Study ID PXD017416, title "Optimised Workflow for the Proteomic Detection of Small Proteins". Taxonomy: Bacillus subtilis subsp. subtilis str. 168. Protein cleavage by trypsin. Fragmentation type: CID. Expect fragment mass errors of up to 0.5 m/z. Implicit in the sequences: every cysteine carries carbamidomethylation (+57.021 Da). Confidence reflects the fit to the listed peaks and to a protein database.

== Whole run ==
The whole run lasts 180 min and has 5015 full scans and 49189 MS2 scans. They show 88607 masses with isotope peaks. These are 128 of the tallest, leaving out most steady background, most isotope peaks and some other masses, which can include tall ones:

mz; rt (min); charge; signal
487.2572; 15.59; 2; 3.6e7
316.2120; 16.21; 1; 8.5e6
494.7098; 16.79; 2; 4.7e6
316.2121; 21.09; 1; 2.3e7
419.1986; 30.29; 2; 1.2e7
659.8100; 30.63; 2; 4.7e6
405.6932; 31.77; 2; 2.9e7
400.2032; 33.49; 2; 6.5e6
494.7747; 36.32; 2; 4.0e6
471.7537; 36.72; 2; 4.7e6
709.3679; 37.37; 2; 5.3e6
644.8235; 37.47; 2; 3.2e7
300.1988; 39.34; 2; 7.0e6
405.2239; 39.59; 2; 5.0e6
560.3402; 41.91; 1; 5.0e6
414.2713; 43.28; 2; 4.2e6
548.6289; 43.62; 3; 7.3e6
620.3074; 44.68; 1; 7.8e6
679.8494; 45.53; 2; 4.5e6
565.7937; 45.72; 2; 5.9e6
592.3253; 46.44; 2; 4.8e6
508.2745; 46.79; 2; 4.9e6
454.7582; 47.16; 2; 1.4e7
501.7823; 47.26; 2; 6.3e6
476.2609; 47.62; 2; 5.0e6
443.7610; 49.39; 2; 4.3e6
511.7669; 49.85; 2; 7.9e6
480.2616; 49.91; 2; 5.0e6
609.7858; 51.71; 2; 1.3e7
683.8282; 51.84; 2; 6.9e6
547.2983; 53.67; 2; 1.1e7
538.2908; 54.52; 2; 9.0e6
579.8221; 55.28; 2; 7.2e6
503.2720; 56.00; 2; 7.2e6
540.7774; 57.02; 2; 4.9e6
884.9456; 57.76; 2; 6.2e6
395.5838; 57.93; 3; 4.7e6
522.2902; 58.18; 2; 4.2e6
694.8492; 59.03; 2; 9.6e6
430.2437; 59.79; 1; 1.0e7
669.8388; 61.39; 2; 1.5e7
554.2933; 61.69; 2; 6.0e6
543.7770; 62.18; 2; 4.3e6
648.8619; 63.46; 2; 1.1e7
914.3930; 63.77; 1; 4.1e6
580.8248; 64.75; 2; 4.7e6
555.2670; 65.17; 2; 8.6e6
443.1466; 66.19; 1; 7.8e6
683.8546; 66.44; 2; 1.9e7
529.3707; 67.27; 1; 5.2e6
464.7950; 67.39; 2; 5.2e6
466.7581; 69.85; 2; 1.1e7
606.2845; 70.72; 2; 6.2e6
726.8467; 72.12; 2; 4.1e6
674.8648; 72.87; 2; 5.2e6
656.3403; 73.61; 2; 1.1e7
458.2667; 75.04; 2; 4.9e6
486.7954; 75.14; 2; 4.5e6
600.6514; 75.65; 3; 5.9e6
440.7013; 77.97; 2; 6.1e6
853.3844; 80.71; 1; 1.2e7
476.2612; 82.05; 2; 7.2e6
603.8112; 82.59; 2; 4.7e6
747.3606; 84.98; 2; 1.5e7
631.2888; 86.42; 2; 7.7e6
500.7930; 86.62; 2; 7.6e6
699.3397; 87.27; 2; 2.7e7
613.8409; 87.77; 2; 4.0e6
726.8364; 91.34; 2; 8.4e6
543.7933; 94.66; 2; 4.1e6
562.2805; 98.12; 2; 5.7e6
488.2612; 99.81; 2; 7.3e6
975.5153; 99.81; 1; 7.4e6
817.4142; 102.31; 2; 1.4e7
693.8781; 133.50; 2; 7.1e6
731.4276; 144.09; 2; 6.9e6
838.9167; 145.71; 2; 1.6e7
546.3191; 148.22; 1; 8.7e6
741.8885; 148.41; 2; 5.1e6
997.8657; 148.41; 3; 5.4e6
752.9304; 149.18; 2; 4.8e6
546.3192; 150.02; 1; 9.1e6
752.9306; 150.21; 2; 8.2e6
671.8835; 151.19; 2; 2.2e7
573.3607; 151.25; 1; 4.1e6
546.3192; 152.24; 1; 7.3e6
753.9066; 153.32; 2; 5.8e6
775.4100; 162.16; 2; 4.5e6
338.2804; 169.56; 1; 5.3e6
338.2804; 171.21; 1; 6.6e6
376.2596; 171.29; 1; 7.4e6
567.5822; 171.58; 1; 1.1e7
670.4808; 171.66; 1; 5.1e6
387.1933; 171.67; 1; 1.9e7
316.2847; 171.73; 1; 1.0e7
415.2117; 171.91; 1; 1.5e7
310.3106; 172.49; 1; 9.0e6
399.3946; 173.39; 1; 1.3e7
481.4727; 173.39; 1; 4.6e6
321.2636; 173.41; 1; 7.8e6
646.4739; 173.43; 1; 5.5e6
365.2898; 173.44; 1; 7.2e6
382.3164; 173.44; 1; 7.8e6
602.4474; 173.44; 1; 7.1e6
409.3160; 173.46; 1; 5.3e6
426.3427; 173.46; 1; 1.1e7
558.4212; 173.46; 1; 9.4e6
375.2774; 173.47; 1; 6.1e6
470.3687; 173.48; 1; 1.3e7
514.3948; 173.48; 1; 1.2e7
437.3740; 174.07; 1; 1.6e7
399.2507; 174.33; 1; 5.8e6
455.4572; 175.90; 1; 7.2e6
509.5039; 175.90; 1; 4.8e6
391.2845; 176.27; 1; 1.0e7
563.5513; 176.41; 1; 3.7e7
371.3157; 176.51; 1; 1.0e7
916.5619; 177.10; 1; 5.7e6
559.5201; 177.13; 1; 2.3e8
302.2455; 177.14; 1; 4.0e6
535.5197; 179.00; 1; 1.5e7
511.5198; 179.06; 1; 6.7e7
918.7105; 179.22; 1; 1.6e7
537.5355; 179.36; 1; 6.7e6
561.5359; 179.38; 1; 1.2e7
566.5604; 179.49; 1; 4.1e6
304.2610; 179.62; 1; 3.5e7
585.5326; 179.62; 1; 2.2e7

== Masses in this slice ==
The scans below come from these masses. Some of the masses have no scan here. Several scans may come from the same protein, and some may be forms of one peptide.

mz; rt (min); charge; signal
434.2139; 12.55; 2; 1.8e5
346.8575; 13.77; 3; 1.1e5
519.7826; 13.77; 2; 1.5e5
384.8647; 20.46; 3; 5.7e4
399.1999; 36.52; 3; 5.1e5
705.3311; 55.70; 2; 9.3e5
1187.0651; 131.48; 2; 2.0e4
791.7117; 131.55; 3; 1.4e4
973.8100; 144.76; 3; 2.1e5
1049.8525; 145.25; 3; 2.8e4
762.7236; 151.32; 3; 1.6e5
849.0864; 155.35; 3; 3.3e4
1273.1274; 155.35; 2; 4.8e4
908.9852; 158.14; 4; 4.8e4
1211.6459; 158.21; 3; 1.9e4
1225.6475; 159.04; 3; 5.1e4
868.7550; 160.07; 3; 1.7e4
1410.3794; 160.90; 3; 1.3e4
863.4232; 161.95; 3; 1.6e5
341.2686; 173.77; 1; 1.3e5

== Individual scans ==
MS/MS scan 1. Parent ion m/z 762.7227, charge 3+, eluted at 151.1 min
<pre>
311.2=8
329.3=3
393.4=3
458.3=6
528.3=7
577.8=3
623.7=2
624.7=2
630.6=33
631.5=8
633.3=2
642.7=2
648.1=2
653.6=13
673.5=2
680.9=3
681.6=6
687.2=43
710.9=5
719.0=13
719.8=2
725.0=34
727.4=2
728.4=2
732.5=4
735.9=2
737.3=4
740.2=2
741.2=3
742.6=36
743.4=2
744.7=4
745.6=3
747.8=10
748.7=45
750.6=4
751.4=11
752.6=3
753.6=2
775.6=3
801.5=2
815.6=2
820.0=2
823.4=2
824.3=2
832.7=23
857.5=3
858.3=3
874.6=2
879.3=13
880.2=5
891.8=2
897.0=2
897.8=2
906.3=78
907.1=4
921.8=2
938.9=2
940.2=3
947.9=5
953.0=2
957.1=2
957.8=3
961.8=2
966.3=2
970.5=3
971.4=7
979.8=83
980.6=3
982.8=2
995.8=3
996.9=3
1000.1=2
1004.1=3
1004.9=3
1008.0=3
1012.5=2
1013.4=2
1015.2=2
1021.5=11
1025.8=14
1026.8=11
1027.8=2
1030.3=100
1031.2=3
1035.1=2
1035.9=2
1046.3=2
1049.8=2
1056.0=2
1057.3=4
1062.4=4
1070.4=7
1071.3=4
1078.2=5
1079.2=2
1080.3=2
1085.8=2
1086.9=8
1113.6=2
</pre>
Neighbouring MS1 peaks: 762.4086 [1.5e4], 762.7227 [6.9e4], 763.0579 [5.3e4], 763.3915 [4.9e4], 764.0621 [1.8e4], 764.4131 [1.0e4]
Assigned peaks:
* 311.2 = b3-H2O
* 329.3 = b3
* 393.4 = y3
* 458.3 = b4-H2O
* 577.8 = y9^2+
* 653.6 = y15^3+
* 687.2 = y16^3+
* 710.9 = y11^2+
* 719.0 = y17-H2O^3+
* 725.0 = y17^3+
* 737.3 = b6
* 775.6 = y12^2+
* 832.7 = y13^2+
* 906.3 = y14^2+
* 979.8 = y15^2+
* 1030.3 = y16^2+
Possible peptides:
* [+43.0058]-ALTFFNEHELTYLRDFVK (0.80)
From: Glucose-6-phosphate isomerase (pgi, P80860), if the peptide is right

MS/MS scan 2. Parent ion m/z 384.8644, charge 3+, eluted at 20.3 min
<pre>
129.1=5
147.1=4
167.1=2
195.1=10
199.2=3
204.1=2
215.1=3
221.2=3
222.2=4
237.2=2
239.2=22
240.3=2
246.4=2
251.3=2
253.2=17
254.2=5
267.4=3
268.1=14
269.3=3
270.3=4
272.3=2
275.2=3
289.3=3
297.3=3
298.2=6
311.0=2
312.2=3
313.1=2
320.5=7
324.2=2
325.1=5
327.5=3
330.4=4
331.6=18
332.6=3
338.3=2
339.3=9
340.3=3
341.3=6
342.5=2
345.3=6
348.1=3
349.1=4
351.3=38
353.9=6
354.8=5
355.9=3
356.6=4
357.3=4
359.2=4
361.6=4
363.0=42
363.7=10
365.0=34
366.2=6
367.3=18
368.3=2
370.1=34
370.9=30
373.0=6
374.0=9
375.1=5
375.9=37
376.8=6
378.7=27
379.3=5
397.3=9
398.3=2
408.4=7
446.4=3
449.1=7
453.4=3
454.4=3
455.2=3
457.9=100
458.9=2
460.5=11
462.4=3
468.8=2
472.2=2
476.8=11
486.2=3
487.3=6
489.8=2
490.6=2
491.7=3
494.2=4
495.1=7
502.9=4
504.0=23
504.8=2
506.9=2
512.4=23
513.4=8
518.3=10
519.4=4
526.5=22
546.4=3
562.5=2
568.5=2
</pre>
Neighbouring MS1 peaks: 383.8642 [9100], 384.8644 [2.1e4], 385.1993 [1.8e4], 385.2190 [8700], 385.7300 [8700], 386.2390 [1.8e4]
Assigned peaks:
* 239.2 = b2
* 253.2 = b6^3+
* 338.3 = b3
* 351.3 = y8^3+
* 378.7 = b6^2+
* 397.3 = y3
* 398.3 = y3 isotope
* 457.9 = y7^2+
* 460.5 = b7^2+
* 504.0 = b8^2+
* 512.4 = y4
* 513.4 = y4 isotope
* 526.5 = y8^2+
Possible peptides:
* THVRFDYSK (0.99)
From: Glucose-6-phosphate isomerase (pgi, P80860)

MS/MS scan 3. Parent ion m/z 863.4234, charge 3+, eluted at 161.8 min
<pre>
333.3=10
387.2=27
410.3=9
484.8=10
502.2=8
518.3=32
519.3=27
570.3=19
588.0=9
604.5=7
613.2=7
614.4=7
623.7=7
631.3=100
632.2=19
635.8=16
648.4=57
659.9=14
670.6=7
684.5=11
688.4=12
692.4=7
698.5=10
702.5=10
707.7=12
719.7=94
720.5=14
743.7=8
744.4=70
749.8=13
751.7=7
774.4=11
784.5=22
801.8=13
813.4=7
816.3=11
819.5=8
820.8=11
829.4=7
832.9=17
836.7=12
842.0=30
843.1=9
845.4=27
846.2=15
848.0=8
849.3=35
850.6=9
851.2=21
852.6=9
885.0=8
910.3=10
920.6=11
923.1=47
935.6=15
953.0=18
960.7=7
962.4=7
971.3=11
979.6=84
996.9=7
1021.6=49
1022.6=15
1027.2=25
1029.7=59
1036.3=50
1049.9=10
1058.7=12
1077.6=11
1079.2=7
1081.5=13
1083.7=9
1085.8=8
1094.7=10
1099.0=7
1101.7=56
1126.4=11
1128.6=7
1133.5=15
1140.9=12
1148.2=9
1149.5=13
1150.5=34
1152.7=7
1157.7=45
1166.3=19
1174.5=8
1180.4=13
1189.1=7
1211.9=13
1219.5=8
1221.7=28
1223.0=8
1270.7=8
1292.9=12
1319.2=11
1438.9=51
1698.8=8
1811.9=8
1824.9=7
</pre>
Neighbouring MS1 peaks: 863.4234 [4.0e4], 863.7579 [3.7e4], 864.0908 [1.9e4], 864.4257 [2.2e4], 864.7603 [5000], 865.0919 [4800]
Assigned peaks:
* 333.3 = y2
* 387.2 = b3
* 502.2 = y3-NH3
* 518.3 = b4
* 631.3 = b5
* 632.2 = b5 isotope
* 648.4 = y4
* 659.9 = b11^2+
* 702.5 = y5-NH3
* 707.7 = b12-H2O^2+
* 719.7 = y11^2+ or y5
* 744.4 = b6
* 784.5 = y12^2+
* 923.1 = y14^2+
* 935.6 = b15^2+
* 979.6 = y15^2+
* 1021.6 = b8
* 1022.6 = b8 isotope
* 1029.7 = y7
* 1036.3 = y16^2+
* 1101.7 = y17^2+
* 1128.6 = b18^2+
* 1150.5 = b9
* 1157.7 = y8
* 1166.3 = y18^2+
* 1221.7 = b19^2+
* 1223.0 = y19^2+
* 1270.7 = y9
* 1438.9 = y11
Possible peptides:
* [+43.0058]-TIEMLINYEPALQYFAEWWK (0.75)
From: Glucose-6-phosphate isomerase (pgi, P80860), if the peptide is right

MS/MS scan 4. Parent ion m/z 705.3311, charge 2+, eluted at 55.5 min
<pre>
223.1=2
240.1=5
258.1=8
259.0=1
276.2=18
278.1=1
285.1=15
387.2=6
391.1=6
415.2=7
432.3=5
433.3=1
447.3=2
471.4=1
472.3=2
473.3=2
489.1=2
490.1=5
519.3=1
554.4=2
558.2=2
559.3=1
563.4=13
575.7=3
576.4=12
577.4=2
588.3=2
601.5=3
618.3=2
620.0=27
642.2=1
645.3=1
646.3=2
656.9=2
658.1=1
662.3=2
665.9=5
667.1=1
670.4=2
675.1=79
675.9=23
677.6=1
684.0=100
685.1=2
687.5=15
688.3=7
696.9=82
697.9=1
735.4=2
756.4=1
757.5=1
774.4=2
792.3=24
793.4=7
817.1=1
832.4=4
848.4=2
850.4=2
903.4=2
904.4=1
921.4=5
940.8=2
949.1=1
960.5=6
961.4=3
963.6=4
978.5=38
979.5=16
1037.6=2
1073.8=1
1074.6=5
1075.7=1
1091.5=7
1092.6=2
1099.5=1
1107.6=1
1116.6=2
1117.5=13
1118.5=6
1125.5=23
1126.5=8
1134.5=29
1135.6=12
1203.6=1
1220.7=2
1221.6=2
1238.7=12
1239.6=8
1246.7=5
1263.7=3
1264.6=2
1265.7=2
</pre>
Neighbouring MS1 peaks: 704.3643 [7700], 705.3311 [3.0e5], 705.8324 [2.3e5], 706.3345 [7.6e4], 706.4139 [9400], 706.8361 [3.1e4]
Assigned peaks:
* 258.1 = y2-H2O
* 276.2 = y2
* 285.1 = b2
* 391.1 = y3
* 415.2 = b3-NH3
* 432.3 = b3
* 433.3 = b3 isotope
* 558.2 = y5-H2O
* 563.4 = y10^2+
* 576.4 = y5
* 577.4 = y5 isotope
* 618.3 = b5
* 620.0 = y11^2+
* 792.3 = y7
* 793.4 = y7 isotope
* 903.4 = y8-H2O
* 921.4 = y8
* 960.5 = y9-H2O
* 978.5 = y9
* 979.5 = y9 isotope
* 1117.5 = b10-NH3
* 1118.5 = b10-NH3 isotope
* 1125.5 = y10
* 1126.5 = y10 isotope
* 1134.5 = b10
* 1135.6 = b10 isotope
* 1238.7 = y11
* 1239.6 = y11 isotope
Possible peptides:
* [+43.0058]-QLFGESEGKDEK (0.85)
From: Glucose-6-phosphate isomerase (pgi, P80860)

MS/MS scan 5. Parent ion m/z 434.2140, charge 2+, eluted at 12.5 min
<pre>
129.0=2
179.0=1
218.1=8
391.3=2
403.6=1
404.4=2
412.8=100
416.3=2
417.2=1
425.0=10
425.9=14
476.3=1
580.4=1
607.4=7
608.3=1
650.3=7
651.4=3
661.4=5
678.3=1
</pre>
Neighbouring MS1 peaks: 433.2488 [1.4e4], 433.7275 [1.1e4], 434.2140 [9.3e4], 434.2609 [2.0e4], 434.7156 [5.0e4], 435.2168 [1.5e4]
Assigned peaks:
* 218.1 = y2
* 425.0 = precursor-H2O^2+
* 650.3 = b5
* 651.4 = b5 isotope
* 661.4 = y6
Possible peptides:
* [+43.0058]-YGKEEAK (0.35)
From: Glucose-6-phosphate isomerase (pgi, P80860), if the peptide is right

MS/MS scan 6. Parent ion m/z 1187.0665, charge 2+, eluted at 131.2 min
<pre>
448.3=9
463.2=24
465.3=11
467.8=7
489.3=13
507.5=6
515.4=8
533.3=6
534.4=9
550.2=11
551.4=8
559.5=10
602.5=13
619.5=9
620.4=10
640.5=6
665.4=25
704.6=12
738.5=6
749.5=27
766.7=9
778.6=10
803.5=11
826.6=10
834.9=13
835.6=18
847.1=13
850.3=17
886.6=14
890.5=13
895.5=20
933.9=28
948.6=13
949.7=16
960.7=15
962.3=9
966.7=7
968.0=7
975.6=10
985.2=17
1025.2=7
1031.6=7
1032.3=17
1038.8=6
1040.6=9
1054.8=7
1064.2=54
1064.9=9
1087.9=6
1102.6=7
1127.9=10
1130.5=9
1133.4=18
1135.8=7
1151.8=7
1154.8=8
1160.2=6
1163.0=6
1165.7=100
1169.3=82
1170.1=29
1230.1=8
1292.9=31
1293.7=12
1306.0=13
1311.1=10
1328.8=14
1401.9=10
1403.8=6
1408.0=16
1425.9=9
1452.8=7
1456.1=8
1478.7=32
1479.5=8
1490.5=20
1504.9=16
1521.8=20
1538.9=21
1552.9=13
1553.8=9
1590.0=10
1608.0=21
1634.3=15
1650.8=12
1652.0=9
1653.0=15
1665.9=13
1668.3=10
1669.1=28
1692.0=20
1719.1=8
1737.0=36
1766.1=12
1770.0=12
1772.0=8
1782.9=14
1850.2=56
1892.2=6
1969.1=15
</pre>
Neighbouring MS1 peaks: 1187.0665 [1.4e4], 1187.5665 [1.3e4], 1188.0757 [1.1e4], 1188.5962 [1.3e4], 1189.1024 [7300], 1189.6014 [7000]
Assigned peaks:
* 507.5 = b4-NH3
* 619.5 = b5-H2O
* 665.4 = y6
* 704.6 = y13^2+
* 738.5 = a6
* 766.7 = b6
* 778.6 = y7
* 835.6 = y8
* 895.5 = b7
* 948.6 = b8-H2O
* 966.7 = b8
* 1292.9 = y12
* 1408.0 = y13
* 1478.7 = y14
* 1521.8 = b13-NH3
* 1538.9 = b13
* 1590.0 = y15-H2O
* 1608.0 = y15
* 1692.0 = b15-NH3
* 1737.0 = y16
* 1850.2 = y17
* 1969.1 = b17-NH3
Possible peptides:
* [+43.0058]-HELTIEEADNDLDGLNYLAGK (0.85)
From: Glucose-6-phosphate isomerase (pgi, P80860)

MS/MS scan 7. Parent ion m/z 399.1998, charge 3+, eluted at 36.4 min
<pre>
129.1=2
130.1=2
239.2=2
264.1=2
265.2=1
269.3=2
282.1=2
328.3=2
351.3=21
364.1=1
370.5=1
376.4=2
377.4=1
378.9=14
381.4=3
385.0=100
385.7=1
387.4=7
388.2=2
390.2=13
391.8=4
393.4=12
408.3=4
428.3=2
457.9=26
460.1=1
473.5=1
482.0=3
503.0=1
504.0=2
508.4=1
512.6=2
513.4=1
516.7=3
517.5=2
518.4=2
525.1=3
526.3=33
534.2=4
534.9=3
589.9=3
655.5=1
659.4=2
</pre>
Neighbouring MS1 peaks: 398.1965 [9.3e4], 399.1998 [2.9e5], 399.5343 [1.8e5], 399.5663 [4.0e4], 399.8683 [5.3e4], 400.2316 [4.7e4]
Relative to scan 2, this peptide measures about 43.01 Da heavier. Recurring here: that scan's y7^2+, y8^2+ and y8^3+. Shifted by that mass, divided by the ion's charge: that scan's b3 to 381.4, b7^2+ to 482.0.
Assigned peaks:
* 264.1 = b2-H2O
* 269.3 = b4^2+
* 351.3 = y8^3+
* 381.4 = b3
* 393.4 = precursor-H2O^3+
* 408.3 = y6^2+
* 457.9 = y7^2+
* 482.0 = b7^2+
* 526.3 = y8^2+
Possible peptides:
* [+43.0058]-THVRFDYSK (0.85)
From: Glucose-6-phosphate isomerase (pgi, P80860)

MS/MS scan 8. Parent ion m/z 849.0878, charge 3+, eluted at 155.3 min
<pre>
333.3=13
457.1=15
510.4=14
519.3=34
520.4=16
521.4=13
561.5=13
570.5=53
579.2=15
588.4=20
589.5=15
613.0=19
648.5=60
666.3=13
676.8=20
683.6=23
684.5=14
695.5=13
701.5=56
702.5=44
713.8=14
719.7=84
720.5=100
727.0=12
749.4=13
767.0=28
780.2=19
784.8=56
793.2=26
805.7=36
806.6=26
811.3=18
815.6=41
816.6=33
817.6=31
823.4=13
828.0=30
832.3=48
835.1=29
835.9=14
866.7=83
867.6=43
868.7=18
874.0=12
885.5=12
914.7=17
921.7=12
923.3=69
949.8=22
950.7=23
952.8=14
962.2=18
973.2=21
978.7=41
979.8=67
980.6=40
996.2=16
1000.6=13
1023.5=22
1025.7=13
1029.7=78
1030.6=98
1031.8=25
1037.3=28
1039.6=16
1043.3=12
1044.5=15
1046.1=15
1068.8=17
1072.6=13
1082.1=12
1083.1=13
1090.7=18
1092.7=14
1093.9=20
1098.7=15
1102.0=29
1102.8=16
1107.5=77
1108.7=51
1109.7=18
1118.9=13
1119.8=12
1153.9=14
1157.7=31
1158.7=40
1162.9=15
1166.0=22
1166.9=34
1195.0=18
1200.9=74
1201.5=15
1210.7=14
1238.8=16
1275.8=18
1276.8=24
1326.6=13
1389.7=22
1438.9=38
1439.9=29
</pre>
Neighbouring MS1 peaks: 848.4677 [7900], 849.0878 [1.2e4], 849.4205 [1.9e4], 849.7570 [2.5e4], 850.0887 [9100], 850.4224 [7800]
Assigned peaks:
* 333.3 = y2
* 519.3 = y3
* 570.5 = b5-H2O
* 588.4 = b5
* 648.5 = y4
* 683.6 = b6-H2O
* 701.5 = b6
* 719.7 = y5
* 784.8 = y12^2+
* 815.6 = b7
* 866.7 = y6
* 867.6 = y6 isotope
* 923.3 = y14^2+
* 949.8 = b16^2+
* 978.7 = b8
* 979.8 = y15^2+
* 1029.7 = y7
* 1090.7 = b9-NH3
* 1107.5 = b18^2+
* 1157.7 = y8
* 1275.8 = b11
* 1438.9 = y11
* 1439.9 = y11 isotope
Possible peptides:
* TIEMLINYEPALQYFAEWWK (0.99)
From: Glucose-6-phosphate isomerase (pgi, P80860)

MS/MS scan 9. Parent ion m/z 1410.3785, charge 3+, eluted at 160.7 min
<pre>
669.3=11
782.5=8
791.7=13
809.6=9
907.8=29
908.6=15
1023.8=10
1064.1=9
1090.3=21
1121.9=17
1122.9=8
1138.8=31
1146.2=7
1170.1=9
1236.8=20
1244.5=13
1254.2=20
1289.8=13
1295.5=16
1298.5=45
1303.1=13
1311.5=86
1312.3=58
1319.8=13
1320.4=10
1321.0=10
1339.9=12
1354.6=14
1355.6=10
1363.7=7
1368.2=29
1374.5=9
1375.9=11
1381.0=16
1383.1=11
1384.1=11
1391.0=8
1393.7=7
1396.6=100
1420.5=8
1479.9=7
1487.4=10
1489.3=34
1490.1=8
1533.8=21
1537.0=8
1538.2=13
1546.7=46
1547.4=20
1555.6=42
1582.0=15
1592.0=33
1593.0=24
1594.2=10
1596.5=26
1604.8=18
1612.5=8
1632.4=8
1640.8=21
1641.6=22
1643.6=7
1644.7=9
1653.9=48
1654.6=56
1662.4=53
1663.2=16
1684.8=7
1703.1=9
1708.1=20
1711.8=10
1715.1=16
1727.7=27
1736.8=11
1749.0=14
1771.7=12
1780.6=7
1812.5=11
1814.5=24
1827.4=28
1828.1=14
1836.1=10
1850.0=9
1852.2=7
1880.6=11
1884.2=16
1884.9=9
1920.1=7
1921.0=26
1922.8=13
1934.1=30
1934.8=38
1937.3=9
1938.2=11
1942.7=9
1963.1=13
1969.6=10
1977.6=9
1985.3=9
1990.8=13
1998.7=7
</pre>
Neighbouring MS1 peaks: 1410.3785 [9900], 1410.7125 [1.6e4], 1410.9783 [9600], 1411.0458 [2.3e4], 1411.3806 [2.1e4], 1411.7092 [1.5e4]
Assigned peaks: none made
Possible peptides: not identified

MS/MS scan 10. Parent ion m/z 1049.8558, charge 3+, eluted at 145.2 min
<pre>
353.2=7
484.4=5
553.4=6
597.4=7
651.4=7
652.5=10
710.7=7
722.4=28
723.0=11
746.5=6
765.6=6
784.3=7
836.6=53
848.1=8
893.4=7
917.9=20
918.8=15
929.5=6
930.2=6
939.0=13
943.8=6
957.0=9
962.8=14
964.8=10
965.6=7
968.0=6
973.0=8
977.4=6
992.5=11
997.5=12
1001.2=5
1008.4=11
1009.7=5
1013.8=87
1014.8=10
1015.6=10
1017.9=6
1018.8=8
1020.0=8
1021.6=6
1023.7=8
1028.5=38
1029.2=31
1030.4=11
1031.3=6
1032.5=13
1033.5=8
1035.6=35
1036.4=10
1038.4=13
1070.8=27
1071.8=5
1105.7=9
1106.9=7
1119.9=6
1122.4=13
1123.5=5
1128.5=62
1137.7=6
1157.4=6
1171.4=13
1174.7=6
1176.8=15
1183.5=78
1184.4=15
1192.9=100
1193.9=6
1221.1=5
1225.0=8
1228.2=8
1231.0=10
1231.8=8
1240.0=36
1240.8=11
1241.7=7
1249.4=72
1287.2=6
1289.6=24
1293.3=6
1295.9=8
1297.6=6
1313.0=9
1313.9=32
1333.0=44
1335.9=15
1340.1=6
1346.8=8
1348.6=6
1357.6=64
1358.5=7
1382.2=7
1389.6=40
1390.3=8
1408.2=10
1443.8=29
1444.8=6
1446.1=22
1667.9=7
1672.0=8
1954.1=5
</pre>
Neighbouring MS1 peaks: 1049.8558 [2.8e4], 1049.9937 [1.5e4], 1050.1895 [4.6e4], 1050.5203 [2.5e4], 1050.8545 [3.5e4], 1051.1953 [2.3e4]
Assigned peaks: none made
Possible peptides: no reliable match

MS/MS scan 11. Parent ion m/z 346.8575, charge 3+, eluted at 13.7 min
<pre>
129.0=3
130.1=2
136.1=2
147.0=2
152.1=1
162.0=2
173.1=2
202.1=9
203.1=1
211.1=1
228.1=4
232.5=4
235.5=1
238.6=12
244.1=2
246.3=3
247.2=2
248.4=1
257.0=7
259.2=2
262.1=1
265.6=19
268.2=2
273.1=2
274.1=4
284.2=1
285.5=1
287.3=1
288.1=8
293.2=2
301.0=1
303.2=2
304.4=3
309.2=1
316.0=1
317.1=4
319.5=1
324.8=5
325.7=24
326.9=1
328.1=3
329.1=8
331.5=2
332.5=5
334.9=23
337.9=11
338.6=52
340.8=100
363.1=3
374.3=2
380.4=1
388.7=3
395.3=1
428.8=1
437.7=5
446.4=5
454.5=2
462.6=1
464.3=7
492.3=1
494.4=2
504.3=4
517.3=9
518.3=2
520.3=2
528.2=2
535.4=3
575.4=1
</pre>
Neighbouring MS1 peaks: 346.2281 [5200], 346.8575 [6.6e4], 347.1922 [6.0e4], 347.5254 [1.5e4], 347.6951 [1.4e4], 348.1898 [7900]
Assigned peaks:
* 136.1 = immonium Y
* 228.1 = b2
* 268.2 = y5^2+
* 288.1 = b5^2+
* 338.6 = b6^2+
* 363.1 = y3
* 464.3 = y4
* 504.3 = b4
* 535.4 = y5
Possible peptides:
* ARIYATTDK (0.99)
From: Glucose-6-phosphate isomerase (pgi, P80860)

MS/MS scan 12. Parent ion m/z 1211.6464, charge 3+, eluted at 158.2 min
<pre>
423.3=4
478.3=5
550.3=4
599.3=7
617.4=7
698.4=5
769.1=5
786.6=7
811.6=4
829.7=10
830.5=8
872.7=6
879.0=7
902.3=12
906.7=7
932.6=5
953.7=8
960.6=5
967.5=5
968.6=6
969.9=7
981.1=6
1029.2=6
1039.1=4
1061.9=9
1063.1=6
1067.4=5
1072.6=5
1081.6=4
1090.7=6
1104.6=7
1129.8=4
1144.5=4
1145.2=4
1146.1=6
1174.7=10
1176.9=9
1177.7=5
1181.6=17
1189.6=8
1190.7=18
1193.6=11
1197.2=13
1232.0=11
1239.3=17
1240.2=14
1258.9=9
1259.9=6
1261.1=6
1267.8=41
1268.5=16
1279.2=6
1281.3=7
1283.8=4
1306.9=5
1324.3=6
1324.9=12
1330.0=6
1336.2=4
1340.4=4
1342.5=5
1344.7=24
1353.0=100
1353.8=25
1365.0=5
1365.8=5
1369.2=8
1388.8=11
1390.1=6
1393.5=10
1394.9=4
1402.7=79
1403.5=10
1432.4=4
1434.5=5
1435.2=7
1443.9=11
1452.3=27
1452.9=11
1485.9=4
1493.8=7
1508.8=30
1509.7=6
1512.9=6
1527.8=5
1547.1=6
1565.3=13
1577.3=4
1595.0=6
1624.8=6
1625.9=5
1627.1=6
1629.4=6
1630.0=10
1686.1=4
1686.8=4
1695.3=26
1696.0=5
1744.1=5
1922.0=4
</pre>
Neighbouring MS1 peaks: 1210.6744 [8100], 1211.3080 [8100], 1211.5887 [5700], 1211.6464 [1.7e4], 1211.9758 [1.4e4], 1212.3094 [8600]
Assigned peaks:
* 599.3 = b6-H2O
* 617.4 = b6
* 902.3 = y26^3+
* 953.7 = y8
* 967.5 = b10-H2O
* 1029.2 = y19^2+
* 1072.6 = y9-H2O
* 1090.7 = y9
* 1239.3 = y23^2+
* 1258.9 = y24-H2O^2+
* 1267.8 = y24^2+
* 1324.3 = y25^2+
* 1340.4 = b27^2+
* 1353.0 = y26^2+
* 1388.8 = y12
* 1393.5 = y27-H2O^2+
* 1402.7 = y27^2+
* 1452.3 = y28^2+
* 1508.8 = y29^2+
* 1565.3 = y30^2+
* 1695.3 = b33^2+
Possible peptides:
* SDSDVLLVVGIGGSYLGARAAIEALNHAFYNTLPK at M+1 (0.70)
* SDSDVLLVVGIGGSYLGARAAIEALN[+0.9840]HAFYNTLPK (0.20)
The 1 Da shift has two readings: isotope or deamidation.
From: Glucose-6-phosphate isomerase (pgi, P80860)

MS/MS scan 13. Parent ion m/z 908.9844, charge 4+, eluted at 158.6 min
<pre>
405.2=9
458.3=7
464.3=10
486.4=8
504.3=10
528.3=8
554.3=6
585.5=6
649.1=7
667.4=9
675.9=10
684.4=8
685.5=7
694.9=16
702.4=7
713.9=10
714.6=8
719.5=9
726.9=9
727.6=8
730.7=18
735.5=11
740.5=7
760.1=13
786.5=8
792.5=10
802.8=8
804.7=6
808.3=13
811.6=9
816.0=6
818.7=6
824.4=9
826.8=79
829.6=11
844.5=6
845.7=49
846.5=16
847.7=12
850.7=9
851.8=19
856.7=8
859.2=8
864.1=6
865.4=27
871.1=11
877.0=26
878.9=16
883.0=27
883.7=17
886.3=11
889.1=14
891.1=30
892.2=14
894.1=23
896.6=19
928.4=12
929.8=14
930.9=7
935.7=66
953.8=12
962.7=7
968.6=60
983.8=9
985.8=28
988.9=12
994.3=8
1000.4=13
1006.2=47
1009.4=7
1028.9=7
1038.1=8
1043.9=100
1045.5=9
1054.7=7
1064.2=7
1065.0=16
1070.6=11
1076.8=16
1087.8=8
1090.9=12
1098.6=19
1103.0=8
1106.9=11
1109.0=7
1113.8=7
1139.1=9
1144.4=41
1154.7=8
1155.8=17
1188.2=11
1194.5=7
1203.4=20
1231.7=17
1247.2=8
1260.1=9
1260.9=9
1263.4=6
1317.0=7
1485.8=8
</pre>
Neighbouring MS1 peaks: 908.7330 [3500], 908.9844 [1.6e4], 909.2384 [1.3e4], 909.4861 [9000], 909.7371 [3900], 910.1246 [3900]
Assigned peaks:
* 405.2 = b4
* 458.3 = y4
* 486.4 = b5-H2O
* 504.3 = b5
* 730.7 = b7
* 735.5 = y6
* 811.6 = b8-H2O
* 826.8 = y23^3+
* 829.6 = b8
* 845.7 = y24^3+
* 851.8 = y15^2+
* 935.7 = y27^3+
* 953.8 = y8
* 968.6 = y28^3+
* 985.8 = b10
* 1006.2 = y29^3+
* 1043.9 = y30^3+
* 1090.9 = y9
* 1098.6 = b11
* 1113.8 = b23-H2O^2+
* 1144.4 = y33^3+
* 1155.8 = b12
Possible peptides:
* SDSDVLLVVGIGGSYLGARAAIEALNHAFYNTLPK at M+1 (0.99)
From: Glucose-6-phosphate isomerase (pgi, P80860)

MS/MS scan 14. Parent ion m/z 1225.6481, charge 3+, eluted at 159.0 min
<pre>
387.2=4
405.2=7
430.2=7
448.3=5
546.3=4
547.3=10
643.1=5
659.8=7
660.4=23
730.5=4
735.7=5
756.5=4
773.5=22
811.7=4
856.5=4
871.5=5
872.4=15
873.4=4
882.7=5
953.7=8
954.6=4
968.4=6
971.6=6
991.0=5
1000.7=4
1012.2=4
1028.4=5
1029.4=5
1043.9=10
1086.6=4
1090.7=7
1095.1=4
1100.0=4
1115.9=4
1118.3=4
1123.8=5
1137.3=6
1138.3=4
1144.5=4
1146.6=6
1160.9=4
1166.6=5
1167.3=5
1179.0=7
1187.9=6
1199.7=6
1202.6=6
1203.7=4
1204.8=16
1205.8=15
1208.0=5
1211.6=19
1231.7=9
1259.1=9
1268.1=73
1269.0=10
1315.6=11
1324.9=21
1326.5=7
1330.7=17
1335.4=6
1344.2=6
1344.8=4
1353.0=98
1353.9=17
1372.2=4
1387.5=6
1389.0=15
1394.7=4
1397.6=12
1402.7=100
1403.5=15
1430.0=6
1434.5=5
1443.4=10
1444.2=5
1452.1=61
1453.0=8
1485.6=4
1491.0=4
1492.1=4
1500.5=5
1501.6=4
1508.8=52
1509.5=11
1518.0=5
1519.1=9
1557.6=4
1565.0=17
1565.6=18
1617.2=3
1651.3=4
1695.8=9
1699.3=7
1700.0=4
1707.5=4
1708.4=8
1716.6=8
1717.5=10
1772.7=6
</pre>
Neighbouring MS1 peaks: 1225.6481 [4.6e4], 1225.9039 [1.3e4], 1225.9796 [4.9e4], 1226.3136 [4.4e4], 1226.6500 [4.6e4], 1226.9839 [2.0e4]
Assigned peaks:
* 448.3 = b4
* 547.3 = b5
* 660.4 = b6
* 735.7 = y6
* 773.5 = b7
* 872.4 = b8
* 873.4 = b8 isotope
* 882.7 = y7
* 953.7 = y8
* 954.6 = y8 isotope
* 971.6 = b9
* 1043.9 = y30^3+
* 1090.7 = y9
* 1123.8 = b11-H2O
* 1167.3 = y21^2+
* 1204.8 = y10
* 1205.8 = y10 isotope
* 1259.1 = y24-H2O^2+ or y24-NH3^2+
* 1268.1 = y24^2+
* 1315.6 = y25-H2O^2+
* 1353.0 = y26^2+
* 1389.0 = y12 or b28-NH3^2+
* 1397.6 = b28^2+
* 1402.7 = y27^2+
* 1452.1 = y28^2+
* 1508.8 = y29^2+
* 1518.0 = y13
* 1565.0 = y30^2+
* 1716.6 = b33^2+
Possible peptides:
* [+43.0058]-SDSDVLLVVGIGGSYLGARAAIEALNHAFYNTLPK (0.70)
From: Glucose-6-phosphate isomerase (pgi, P80860), if the peptide is right

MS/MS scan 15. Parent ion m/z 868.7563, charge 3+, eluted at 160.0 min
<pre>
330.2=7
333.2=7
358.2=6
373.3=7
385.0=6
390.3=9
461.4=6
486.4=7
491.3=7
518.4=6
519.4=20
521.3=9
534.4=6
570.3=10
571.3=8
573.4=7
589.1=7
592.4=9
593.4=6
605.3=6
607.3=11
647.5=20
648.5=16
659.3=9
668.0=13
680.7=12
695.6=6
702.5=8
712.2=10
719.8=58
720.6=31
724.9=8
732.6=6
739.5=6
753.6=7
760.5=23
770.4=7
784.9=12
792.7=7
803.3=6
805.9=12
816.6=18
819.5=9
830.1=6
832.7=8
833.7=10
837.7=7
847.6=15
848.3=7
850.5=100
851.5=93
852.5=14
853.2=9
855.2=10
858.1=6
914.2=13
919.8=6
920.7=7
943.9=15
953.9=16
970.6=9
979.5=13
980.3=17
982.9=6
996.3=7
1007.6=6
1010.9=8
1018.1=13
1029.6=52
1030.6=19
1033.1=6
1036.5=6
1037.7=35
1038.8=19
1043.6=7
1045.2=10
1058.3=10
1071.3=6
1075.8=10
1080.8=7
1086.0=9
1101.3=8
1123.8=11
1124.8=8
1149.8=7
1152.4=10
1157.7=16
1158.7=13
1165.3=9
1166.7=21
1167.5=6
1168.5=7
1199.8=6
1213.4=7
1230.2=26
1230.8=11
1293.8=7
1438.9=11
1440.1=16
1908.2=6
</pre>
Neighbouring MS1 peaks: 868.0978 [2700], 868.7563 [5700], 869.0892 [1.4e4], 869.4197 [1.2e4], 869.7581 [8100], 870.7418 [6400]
Relative to scan 8, the neutral mass is about 59.01 Da heavier. The peaks in common include scan 8's y2, y3, y4, y7, y8 and y11. Shifted by that mass: scan 8's b5 to 647.5, b6 to 760.5, b8 to 1037.7.
Assigned peaks:
* 333.2 = y2
* 519.4 = y3
* 534.4 = b4
* 647.5 = b5
* 648.5 = y4
* 659.3 = b11-H2O^2+
* 668.0 = b11^2+
* 702.5 = y5-NH3
* 719.8 = y11^2+
* 732.6 = a6
* 760.5 = b6
* 914.2 = y14-H2O^2+
* 943.9 = b15^2+
* 979.5 = b16^2+ or y15^2+
* 1029.6 = y7
* 1030.6 = y7 isotope
* 1037.7 = b8
* 1038.8 = b8 isotope
* 1043.6 = b17^2+
* 1157.7 = y8
* 1158.7 = y8 isotope
* 1165.3 = y18-H2O^2+
* 1166.7 = b9
* 1167.5 = b9 isotope
* 1230.8 = y19^2+
* 1438.9 = y11
Possible peptides:
* [+43.0058]-TIEM[+15.9949]LINYEPALQYFAEWWK (0.80)
From: Glucose-6-phosphate isomerase (pgi, P80860), if the peptide is right

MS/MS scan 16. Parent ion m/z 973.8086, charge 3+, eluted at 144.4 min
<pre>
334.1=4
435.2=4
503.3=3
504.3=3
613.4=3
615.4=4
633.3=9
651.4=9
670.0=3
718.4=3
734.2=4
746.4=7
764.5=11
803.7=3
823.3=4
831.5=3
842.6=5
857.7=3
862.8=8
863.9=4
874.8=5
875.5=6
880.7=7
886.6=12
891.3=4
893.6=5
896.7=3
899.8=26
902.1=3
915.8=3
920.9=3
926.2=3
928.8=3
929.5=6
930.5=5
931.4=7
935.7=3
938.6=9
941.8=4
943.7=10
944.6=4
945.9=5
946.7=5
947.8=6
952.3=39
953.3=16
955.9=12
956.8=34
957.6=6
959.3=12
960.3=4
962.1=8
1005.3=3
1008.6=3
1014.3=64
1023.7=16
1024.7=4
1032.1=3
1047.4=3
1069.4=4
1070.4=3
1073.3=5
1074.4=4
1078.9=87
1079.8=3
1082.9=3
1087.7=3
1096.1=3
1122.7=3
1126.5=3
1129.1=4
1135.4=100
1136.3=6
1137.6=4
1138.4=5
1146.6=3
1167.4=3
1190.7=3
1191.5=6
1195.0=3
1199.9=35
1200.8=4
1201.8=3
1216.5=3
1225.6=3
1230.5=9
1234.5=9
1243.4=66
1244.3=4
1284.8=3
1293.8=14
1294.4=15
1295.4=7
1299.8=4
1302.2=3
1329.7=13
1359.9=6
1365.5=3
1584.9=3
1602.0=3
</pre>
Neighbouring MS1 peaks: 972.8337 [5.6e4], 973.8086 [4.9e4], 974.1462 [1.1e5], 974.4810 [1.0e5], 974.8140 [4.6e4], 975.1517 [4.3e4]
Assigned peaks:
* 334.1 = b3
* 435.2 = b4
* 633.3 = b6-H2O
* 651.4 = b6
* 764.5 = b7
* 886.6 = y23^3+
* 956.8 = y16^2+
* 1014.3 = y17^2+
* 1078.9 = y18^2+
* 1135.4 = y19^2+
* 1199.9 = y20^2+
* 1234.5 = y21-H2O^2+ or y21-NH3^2+
* 1243.4 = y21^2+
* 1293.8 = y22^2+
Possible peptides:
* DFATSELEDNPAYQYAVVRNVLYNK (0.99)
From: Glucose-6-phosphate isomerase (pgi, P80860)

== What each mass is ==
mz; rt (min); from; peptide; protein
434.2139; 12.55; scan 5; [+43.0058]-YGKEEAK (only a guess); pgi, if the peptide is right
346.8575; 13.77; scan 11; ARIYATTDK; pgi
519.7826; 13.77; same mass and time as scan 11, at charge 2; ARIYATTDK; pgi
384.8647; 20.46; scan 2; THVRFDYSK; pgi
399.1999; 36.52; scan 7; [+43.0058]-THVRFDYSK; pgi
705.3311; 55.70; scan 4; [+43.0058]-QLFGESEGKDEK; pgi
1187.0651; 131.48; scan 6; [+43.0058]-HELTIEEADNDLDGLNYLAGK; pgi
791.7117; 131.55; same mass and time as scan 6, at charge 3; [+43.0058]-HELTIEEADNDLDGLNYLAGK; pgi
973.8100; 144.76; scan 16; DFATSELEDNPAYQYAVVRNVLYNK; pgi
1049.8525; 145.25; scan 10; unassigned; -
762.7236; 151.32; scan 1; [+43.0058]-ALTFFNEHELTYLRDFVK (uncertain); pgi, if the peptide is right
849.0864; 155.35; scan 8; TIEMLINYEPALQYFAEWWK; pgi
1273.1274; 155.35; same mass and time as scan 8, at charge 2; TIEMLINYEPALQYFAEWWK; pgi
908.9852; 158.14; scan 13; SDSDVLLVVGIGGSYLGARAAIEALNHAFYNTLPK at M+1; pgi
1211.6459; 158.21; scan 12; SDSDVLLVVGIGGSYLGARAAIEALNHAFYNTLPK at M+1 (uncertain); pgi
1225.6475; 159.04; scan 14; [+43.0058]-SDSDVLLVVGIGGSYLGARAAIEALNHAFYNTLPK (uncertain); pgi, if the peptide is right
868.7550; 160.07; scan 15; [+43.0058]-TIEM[+15.9949]LINYEPALQYFAEWWK (uncertain); pgi, if the peptide is right
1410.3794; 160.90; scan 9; unassigned; -
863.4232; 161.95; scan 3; [+43.0058]-TIEMLINYEPALQYFAEWWK (uncertain); pgi, if the peptide is right
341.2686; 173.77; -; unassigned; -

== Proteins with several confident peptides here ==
- Scans 2, 4, 6, 7, 8, 11, 12, 13 and 16: 7 peptides of Glucose-6-phosphate isomerase (pgi, P80860). These scans cover residues 2-10, 71-105, 173-181, 239-263, 266-297 and 336-356 of its 450 residues. Scans 1, 3, 5, 14 and 15 may belong here too.